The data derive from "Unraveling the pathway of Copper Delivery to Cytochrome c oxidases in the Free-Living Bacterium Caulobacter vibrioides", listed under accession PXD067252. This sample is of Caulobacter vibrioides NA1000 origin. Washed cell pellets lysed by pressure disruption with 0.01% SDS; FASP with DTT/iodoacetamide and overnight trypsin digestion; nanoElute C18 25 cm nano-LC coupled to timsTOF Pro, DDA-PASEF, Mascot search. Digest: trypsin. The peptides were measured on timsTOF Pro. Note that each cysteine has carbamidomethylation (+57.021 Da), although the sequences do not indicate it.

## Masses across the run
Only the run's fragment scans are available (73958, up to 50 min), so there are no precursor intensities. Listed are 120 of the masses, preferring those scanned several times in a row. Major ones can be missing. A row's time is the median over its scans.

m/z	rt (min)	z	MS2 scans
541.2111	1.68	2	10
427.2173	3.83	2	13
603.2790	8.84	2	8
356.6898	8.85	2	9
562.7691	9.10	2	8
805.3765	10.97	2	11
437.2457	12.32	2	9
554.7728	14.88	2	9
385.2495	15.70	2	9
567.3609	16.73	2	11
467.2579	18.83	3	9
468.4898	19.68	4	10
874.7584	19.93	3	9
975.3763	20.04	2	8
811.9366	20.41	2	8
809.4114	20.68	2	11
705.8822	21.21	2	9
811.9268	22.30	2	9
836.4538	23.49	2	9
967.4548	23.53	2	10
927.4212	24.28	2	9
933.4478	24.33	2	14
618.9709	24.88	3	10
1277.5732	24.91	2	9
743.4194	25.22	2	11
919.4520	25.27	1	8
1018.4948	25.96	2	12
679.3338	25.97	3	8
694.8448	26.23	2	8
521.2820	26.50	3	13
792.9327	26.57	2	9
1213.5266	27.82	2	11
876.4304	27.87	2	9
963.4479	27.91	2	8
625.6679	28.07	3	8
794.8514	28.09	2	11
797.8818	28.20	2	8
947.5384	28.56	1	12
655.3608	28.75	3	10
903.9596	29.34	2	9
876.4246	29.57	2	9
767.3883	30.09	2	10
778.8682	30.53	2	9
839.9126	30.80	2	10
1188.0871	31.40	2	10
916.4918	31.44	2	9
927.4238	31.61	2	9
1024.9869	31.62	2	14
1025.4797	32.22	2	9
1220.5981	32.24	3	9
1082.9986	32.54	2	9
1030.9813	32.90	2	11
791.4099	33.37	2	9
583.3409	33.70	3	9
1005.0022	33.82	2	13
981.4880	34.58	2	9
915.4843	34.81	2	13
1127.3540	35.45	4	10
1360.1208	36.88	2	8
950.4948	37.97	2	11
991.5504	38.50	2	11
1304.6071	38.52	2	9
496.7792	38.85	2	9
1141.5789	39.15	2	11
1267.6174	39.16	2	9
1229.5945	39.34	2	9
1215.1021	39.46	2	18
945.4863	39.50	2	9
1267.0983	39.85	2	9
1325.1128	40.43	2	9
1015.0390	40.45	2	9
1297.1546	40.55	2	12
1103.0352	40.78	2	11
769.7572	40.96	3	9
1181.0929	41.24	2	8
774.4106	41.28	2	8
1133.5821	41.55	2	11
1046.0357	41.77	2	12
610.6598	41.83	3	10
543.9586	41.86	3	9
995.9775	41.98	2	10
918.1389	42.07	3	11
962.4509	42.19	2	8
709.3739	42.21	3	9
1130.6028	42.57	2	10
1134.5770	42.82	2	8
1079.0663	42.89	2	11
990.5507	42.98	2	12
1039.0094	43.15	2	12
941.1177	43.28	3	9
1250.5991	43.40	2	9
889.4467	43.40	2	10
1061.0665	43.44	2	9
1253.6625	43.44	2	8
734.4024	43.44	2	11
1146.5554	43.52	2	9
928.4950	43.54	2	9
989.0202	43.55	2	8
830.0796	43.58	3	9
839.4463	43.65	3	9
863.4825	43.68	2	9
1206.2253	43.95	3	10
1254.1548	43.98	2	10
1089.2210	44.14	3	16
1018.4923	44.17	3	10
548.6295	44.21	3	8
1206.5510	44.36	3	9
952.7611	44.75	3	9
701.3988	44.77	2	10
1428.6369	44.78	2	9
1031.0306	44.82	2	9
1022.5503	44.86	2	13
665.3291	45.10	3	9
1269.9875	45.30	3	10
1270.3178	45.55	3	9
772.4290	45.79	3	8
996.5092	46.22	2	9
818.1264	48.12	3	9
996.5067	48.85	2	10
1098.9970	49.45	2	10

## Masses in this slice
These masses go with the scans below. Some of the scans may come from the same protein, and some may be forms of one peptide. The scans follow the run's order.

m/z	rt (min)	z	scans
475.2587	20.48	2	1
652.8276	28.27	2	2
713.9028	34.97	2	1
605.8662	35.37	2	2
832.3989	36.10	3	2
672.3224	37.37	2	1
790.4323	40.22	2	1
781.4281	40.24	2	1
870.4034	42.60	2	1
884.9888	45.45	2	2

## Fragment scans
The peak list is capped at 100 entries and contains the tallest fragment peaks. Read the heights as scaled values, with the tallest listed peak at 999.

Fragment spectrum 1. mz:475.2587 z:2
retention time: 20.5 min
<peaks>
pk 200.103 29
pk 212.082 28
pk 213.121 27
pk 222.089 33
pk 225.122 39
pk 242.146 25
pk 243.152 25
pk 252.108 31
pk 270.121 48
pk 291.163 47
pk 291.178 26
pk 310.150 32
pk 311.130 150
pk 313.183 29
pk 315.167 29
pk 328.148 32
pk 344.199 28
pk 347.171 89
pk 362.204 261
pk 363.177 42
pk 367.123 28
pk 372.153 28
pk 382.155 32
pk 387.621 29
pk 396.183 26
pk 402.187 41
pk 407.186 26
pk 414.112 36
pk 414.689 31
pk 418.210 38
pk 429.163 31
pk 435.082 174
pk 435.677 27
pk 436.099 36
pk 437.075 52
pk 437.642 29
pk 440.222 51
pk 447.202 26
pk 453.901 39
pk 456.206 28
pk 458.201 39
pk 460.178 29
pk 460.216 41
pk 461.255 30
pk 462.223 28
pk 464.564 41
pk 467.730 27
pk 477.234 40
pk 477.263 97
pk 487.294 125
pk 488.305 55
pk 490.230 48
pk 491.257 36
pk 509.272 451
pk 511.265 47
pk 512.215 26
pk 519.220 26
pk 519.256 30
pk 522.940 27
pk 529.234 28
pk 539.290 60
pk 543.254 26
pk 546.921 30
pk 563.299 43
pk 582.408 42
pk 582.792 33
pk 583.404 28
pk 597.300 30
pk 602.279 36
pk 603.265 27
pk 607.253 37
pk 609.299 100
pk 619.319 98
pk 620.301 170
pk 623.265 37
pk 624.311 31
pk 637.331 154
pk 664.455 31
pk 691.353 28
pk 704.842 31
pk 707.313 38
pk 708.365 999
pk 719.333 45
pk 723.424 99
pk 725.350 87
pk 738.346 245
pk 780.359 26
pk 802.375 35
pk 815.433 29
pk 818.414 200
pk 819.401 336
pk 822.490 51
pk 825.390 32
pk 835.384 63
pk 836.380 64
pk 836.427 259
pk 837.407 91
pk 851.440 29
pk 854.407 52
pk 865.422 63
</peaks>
Peptide: LQAQFASGK, confident, 99%
Source protein: Periplasmic multidrug efflux lipoprotein (CCNA_00851, A0A0H3C5Q7)
Annotated peaks: 200.103 -> int. QA, 225.122 -> b2-NH3+, 242.146 -> b2+, 291.163 -> y3+, 313.183 -> b3+, 344.199 -> y4-H2O+, 347.171 -> int. AQF, 362.204 -> y4+, 418.210 -> int. AQFA, 491.257 -> y5-H2O+, 509.272 -> y5+, 619.319 -> y6-H2O+, 620.301 -> y6-NH3+, 637.331 -> y6+, 708.365 -> y7+, 818.414 -> y8-H2O+, 819.401 -> y8-NH3+, 836.427 -> y8+

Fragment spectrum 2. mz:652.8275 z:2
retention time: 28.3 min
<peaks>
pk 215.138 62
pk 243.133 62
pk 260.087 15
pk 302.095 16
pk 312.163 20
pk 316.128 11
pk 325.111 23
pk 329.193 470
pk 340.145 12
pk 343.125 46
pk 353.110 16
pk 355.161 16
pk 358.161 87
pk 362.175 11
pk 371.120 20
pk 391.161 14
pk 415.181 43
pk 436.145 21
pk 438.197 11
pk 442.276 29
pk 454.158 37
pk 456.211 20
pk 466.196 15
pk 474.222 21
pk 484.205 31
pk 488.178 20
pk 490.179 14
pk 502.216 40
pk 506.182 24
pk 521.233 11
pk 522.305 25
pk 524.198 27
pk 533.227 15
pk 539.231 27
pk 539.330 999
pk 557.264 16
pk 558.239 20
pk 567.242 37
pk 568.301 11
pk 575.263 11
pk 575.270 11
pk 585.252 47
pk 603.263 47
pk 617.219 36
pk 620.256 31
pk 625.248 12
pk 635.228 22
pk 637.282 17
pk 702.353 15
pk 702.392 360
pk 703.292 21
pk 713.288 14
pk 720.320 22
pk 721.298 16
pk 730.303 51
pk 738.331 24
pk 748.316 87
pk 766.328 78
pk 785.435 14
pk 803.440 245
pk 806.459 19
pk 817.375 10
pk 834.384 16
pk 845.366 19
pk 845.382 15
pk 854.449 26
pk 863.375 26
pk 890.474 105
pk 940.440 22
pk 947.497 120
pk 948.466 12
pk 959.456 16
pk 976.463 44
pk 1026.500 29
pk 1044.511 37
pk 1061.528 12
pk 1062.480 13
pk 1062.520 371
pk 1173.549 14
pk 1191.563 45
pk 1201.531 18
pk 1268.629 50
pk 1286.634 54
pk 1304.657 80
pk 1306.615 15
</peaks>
Peptide: LEDGSTYPIPGR, confident, 99%
Source protein: Periplasmic multidrug efflux lipoprotein (CCNA_00851, A0A0H3C5Q7)
Annotated peaks: 215.138 -> a2+, 243.133 -> b2+, 260.087 -> int. DGS, 312.163 -> y3-NH3+, 329.193 -> y3+, 340.145 -> b3-H2O+, 358.161 -> b3+, 415.181 -> b4+, 442.276 -> y4+, 474.222 -> a5+, 484.205 -> b5-H2O+, 502.216 -> b5+, 522.305 -> y5-NH3+, 539.330 -> y5+, 575.263 -> a6+, 585.252 -> b6-H2O+, 603.263 -> b6+, 702.392 -> y6+, 738.331 -> a7+, 748.316 -> b7-H2O+, 766.328 -> b7+, 785.435 -> y7-H2O+, 803.440 -> y7+, 845.366 -> b8-H2O+, 863.375 -> b8+, 890.474 -> y8+, 947.497 -> y9+, 948.466 -> a9+, 976.463 -> b9+, 1044.511 -> y10-H2O+, 1062.520 -> y10+, 1173.549 -> y11-H2O+, 1191.563 -> y11+

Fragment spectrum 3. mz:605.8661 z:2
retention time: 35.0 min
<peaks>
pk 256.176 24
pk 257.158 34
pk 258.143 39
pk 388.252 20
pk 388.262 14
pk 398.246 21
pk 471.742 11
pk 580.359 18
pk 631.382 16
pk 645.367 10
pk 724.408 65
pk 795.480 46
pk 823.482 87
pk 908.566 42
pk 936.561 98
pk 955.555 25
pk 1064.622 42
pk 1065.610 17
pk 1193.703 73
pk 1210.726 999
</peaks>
Peptide: VRPQVSGVIQK, confident, 99%
Source protein: Periplasmic multidrug efflux lipoprotein (CCNA_00851, A0A0H3C5Q7)
Annotated peaks: 256.176 -> b2+, 258.143 -> y2-NH3+, 388.252 -> y3+, 580.359 -> b5+, 631.382 -> y6+, 724.408 -> b7+, 795.480 -> a8+, 823.482 -> b8+, 908.566 -> a9+, 936.561 -> b9+, 955.555 -> y9+, 1064.622 -> b10+, 1210.726 -> precursor+

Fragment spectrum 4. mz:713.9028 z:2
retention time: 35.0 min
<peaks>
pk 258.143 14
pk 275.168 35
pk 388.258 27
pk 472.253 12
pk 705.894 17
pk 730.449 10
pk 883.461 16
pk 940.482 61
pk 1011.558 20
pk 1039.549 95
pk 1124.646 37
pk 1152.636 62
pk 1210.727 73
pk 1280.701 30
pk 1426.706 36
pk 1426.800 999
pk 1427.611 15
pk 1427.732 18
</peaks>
Compared with scan 3, this peptide measures about 216.07 Da heavier. The peaks in common include that scan's y3+. Moved by the same mass: scan 3's b2+ to 472.253 (b4+ here), b7+ to 940.482 (b9+ here), b8+ to 1039.549 (b10+ here), b9+ to 1152.636 (b11+ here), b10+ to 1280.701 (b12+ here).
Peptide: SEVRPQVSGVIQK, confident, 99%
Source protein: Periplasmic multidrug efflux lipoprotein (CCNA_00851, A0A0H3C5Q7)
Annotated peaks: 258.143 -> y2-NH3+, 275.168 -> y2+, 388.258 -> y3+, 472.253 -> b4+, 730.449 -> y7+, 883.461 -> b8+, 940.482 -> b9+, 1011.558 -> a10+, 1039.549 -> b10+, 1124.646 -> a11+, 1152.636 -> b11+, 1210.727 -> y11+, 1280.701 -> b12+, 1426.800 -> precursor+

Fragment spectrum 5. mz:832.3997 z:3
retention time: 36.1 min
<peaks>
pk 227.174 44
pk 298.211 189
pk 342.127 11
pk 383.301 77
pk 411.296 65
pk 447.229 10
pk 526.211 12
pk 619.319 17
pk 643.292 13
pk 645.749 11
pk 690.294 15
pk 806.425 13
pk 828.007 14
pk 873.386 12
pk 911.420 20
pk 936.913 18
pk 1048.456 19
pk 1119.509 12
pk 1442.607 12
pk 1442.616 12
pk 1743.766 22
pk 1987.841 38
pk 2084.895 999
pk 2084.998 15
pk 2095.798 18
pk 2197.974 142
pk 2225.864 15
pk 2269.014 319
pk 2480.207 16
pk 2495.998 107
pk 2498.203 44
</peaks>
Peptide: LIALPDETTVYCAHEYTASNAR, confident, 99%
Source protein: Hydroxyacylglutathione hydrolase (gloB, A0A0H3C4Z8)
Annotated peaks: 227.174 -> b2+, 298.211 -> b3+, 342.127 -> int. PDE, 383.301 -> a4+, 411.296 -> b4+, 447.229 -> y4+, 619.319 -> y6+, 643.292 -> int. PDETTV, 911.420 -> y8+, 936.913 -> y16++, 1119.509 -> y10+, 1442.616 -> y12+, 1743.766 -> y15+, 1987.841 -> y17+, 2084.895 -> y18+, 2197.974 -> y19+, 2269.014 -> y20+

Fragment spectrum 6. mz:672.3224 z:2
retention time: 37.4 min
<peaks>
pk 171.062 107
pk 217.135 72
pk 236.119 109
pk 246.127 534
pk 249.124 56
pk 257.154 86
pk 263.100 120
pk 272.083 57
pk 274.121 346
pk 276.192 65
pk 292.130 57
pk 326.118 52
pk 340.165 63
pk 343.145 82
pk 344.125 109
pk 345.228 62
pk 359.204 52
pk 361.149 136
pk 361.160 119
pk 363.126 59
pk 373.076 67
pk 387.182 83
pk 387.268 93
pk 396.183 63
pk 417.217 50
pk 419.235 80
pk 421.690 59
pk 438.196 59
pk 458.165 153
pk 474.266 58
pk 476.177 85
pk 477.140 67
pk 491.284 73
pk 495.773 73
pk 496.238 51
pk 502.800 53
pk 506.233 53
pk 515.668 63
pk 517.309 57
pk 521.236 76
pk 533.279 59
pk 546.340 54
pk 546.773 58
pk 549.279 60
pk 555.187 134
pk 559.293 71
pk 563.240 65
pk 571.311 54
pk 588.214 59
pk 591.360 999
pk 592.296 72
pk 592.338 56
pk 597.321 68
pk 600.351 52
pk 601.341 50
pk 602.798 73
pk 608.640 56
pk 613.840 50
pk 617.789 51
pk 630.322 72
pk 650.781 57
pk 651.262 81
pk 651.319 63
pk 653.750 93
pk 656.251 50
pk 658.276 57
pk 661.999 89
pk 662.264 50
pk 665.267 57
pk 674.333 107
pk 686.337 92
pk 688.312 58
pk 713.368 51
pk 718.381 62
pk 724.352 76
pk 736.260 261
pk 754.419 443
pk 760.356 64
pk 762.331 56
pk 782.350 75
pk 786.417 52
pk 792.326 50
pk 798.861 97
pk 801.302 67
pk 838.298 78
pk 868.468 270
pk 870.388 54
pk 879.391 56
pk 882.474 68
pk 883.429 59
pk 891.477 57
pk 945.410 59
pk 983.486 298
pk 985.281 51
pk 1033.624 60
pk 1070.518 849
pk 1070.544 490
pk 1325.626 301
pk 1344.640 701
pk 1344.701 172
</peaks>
Peptide: CLSDNYGFLVR, confident, 99%
Source protein: Hydroxyacylglutathione hydrolase (gloB, A0A0H3C4Z8)
Annotated peaks: 246.127 -> a2+, 274.121 -> b2+, 343.145 -> b3-H2O+, 361.149 -> b3+, 387.268 -> y3+, 458.165 -> b4-H2O+, 476.177 -> b4+, 517.309 -> y4-NH3+, 591.360 -> y5+, 736.260 -> b6-NH3+, 754.419 -> y6+, 868.468 -> y7+, 983.486 -> y8+, 1070.518 -> y9+

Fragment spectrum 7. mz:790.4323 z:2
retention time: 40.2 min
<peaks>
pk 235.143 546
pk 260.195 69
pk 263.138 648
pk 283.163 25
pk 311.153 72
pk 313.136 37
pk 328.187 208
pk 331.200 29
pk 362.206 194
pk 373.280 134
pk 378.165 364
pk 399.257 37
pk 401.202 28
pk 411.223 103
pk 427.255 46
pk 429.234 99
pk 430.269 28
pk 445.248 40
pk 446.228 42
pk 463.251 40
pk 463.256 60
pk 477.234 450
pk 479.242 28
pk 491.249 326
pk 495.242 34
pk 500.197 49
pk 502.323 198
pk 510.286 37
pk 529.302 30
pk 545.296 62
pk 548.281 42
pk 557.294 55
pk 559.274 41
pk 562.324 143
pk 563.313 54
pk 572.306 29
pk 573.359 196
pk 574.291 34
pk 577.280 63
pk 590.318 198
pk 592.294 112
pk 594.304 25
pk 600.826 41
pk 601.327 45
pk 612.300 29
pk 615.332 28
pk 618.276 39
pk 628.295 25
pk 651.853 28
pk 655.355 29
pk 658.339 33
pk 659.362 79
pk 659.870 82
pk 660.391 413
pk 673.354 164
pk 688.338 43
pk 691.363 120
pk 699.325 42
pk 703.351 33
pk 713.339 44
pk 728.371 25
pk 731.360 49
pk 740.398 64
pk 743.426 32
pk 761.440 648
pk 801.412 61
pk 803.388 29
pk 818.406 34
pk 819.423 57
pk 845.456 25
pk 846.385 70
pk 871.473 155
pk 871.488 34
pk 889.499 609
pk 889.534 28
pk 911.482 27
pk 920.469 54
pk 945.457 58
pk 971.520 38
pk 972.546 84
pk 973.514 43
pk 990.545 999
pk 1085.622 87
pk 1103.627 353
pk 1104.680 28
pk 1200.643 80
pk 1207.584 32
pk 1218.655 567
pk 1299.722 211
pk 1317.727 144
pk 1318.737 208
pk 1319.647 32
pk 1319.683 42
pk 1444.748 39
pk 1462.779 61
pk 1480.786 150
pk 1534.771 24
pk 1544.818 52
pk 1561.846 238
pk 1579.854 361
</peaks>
Peptide: VYVDLTQTSAELLK, confident, 99%
Source protein: Periplasmic multidrug efflux lipoprotein (CCNA_00851, A0A0H3C5Q7)
Annotated peaks: 235.143 -> a2+, 260.195 -> y2+, 263.138 -> b2+, 328.187 -> int. VDL, 362.206 -> b3+, 373.280 -> y3+, 378.165 -> int. YVD, 401.202 -> int. SAEL, 427.255 -> int. AELL, 429.234 -> int. VDLT, 445.248 -> y8++, 477.234 -> b4+, 491.249 -> int. YVDL, 502.323 -> y4+, 562.324 -> a5+, 572.306 -> b5-H2O+, 573.359 -> y5+, 590.318 -> b5+, 600.826 -> y11-H2O++, 601.327 -> y11-H2O++ M+1, 659.362 -> y12++, 660.391 -> y6+, 673.354 -> b6-H2O+, 691.363 -> b6+, 743.426 -> y7-H2O+, 761.440 -> y7+, 801.412 -> b7-H2O+, 819.423 -> b7+, 871.488 -> y8-H2O+, 889.499 -> y8+, 920.469 -> b8+, 973.514 -> y9-NH3+, 990.545 -> y9+, 1085.622 -> y10-H2O+, 1103.627 -> y10+, 1200.643 -> y11-H2O+, 1207.584 -> b11+, 1218.655 -> y11+, 1299.722 -> y12-H2O+, 1317.727 -> y12+, 1318.737 -> y12+ M+1, 1462.779 -> y13-H2O+, 1480.786 -> y13+, 1579.854 -> precursor+

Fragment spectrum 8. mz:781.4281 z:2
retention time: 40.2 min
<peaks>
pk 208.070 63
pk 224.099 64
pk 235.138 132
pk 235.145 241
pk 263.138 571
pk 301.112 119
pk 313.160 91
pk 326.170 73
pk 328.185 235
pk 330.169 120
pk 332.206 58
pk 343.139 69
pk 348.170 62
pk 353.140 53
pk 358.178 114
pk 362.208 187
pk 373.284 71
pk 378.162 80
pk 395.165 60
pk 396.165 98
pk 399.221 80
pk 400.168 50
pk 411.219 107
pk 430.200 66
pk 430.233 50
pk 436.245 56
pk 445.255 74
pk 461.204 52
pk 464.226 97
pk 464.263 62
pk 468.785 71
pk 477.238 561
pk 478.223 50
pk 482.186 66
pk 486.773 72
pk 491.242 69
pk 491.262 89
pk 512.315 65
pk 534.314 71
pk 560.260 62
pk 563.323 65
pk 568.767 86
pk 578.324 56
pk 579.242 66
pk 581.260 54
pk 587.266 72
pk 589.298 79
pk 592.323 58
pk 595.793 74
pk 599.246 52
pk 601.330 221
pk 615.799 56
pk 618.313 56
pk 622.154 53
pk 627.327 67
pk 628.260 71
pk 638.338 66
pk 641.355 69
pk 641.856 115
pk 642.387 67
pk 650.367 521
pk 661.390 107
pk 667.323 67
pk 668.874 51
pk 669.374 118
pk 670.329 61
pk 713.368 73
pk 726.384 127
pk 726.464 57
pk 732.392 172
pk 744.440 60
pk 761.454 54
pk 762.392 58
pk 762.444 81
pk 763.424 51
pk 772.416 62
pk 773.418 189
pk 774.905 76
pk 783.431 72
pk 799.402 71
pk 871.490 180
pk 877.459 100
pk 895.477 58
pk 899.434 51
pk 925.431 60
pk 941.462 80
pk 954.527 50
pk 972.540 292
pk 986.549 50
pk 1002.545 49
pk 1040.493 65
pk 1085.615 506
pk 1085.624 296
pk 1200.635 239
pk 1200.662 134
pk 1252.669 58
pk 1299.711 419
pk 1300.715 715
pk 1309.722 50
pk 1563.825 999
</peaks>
Peptide: no peptide assigned

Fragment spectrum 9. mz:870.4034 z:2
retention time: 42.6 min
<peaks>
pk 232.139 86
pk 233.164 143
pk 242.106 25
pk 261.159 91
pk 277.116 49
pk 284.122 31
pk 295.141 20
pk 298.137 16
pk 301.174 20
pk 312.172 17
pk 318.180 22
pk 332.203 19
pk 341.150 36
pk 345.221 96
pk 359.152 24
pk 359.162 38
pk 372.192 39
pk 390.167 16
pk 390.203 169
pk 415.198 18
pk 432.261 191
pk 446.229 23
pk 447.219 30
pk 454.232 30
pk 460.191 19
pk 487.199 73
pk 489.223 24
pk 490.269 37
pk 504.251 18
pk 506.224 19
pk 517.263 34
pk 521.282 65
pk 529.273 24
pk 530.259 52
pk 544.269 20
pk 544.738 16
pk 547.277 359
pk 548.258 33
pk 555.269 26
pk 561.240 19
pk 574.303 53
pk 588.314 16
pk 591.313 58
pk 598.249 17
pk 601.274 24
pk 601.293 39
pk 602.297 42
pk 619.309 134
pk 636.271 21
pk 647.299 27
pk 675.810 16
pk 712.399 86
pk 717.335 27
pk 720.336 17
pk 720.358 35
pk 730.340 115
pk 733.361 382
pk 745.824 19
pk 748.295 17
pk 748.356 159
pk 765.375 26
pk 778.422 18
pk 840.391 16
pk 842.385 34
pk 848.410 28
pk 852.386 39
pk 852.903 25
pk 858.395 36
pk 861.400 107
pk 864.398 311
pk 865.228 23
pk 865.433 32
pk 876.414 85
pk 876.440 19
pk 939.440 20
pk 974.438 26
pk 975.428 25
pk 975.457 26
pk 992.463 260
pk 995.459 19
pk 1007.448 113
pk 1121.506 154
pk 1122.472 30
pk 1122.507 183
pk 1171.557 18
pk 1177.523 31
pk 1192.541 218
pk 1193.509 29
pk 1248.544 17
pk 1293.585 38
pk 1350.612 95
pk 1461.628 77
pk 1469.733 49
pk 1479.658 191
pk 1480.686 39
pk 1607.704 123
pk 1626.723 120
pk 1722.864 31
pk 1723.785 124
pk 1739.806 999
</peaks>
Peptide: LFEGTAEQMWDSLGR, confident, 99%
Source protein: Hydroxyacylglutathione hydrolase (gloB, A0A0H3C4Z8)
Annotated peaks: 232.139 -> y2+, 233.164 -> a2+, 261.159 -> b2+, 277.116 -> int. FE, 345.221 -> y3+, 372.192 -> b3-H2O+, 390.203 -> b3+, 432.261 -> y4+, 447.219 -> b4+, 529.273 -> y5-H2O+, 530.259 -> b5-H2O+, 547.277 -> y5+, 591.313 -> a6+, 601.293 -> b6-H2O+, 619.309 -> b6+, 647.299 -> y11++, 675.810 -> y12++, 720.358 -> a7+, 730.340 -> b7-H2O+, 733.361 -> y6+, 748.356 -> b7+, 848.410 -> a8+, 858.395 -> b8-H2O+, 861.400 -> precursor-H2O++, 864.398 -> y7+, 876.414 -> b8+, 974.438 -> y8-H2O+, 975.428 -> y8-NH3+, 992.463 -> y8+, 1007.448 -> b9+, 1121.506 -> y9+, 1122.507 -> y9+ M+1, 1192.541 -> y10+, 1193.509 -> b10+, 1293.585 -> y11+, 1350.612 -> y12+, 1461.628 -> y13-H2O+, 1479.658 -> y13+, 1626.723 -> y14+, 1739.806 -> precursor+

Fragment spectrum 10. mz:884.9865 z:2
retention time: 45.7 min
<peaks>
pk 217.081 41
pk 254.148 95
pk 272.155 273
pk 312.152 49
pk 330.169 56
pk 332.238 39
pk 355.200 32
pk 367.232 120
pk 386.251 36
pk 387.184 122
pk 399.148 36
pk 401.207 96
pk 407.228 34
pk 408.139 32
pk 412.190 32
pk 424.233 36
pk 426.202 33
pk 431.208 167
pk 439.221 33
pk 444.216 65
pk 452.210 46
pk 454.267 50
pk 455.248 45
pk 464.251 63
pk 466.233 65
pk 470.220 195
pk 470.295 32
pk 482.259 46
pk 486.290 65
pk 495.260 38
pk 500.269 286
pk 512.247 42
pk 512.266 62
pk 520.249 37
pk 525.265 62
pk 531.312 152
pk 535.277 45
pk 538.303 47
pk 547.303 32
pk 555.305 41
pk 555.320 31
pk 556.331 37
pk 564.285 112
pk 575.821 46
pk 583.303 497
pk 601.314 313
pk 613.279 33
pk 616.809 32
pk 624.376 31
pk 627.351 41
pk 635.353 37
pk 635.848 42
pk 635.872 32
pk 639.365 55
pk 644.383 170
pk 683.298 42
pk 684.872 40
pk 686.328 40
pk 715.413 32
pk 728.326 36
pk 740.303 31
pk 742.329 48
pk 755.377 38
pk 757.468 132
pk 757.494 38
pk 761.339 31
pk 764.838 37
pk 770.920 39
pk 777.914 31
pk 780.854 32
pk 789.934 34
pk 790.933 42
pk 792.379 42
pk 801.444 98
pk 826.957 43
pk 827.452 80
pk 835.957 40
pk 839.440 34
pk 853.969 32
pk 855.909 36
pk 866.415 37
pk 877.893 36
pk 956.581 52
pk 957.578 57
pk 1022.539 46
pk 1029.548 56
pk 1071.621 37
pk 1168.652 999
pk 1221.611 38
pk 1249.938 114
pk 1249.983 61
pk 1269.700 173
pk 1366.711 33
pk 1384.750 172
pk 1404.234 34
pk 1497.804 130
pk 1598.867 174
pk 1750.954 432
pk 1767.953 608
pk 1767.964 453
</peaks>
Peptide: VATIDTPDAGAILAELAK, confident, 99%
Source protein: Hydroxyacylglutathione hydrolase (gloB, A0A0H3C4Z8)
Annotated peaks: 254.148 -> b3-H2O+, 367.232 -> b4-H2O+, 431.208 -> int. TIDT, 482.259 -> b5-H2O+, 500.269 -> b5+, 525.265 -> int. PDAGAI, 531.312 -> y5+, 575.821 -> y12-H2O++, 583.303 -> b6-H2O+, 601.314 -> b6+, 635.353 -> y13++, 757.494 -> y7+, 790.933 -> y16-H2O++, 826.957 -> y17-NH3++, 827.452 -> y17-NH3++ M+1, 866.415 -> b9-H2O+, 956.581 -> y10+, 957.578 -> y10+ M+1, 1071.621 -> y11+, 1168.652 -> y12+, 1269.700 -> y13+, 1366.711 -> y14-H2O+, 1384.750 -> y14+, 1497.804 -> y15+, 1598.867 -> y16+

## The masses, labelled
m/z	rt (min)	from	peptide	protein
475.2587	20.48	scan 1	LQAQFASGK	Periplasmic multidrug efflux lipoprotein (A0A0H3C5Q7)
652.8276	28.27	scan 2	LEDGSTYPIPGR	Periplasmic multidrug efflux lipoprotein (A0A0H3C5Q7)
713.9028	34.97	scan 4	SEVRPQVSGVIQK	Periplasmic multidrug efflux lipoprotein (A0A0H3C5Q7)
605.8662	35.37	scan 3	VRPQVSGVIQK	Periplasmic multidrug efflux lipoprotein (A0A0H3C5Q7)
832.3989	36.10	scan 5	LIALPDETTVYCAHEYTASNAR	gloB
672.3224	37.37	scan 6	CLSDNYGFLVR	gloB
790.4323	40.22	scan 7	VYVDLTQTSAELLK	Periplasmic multidrug efflux lipoprotein (A0A0H3C5Q7)
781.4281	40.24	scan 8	unlabelled	-
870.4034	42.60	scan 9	LFEGTAEQMWDSLGR	gloB
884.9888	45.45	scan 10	VATIDTPDAGAILAELAK	gloB

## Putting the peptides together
- Scans 1, 2, 3, 4 and 7: 5 peptides of Periplasmic multidrug efflux lipoprotein (CCNA_00851, A0A0H3C5Q7). These scans cover residues 68-80, 214-236 and 249-260 of its 388 residues.
- Scans 5, 6, 9 and 10: 4 peptides of Hydroxyacylglutathione hydrolase (gloB, A0A0H3C4Z8). These scans cover residues 10-20, 27-44 and 142-178 of its 249 residues.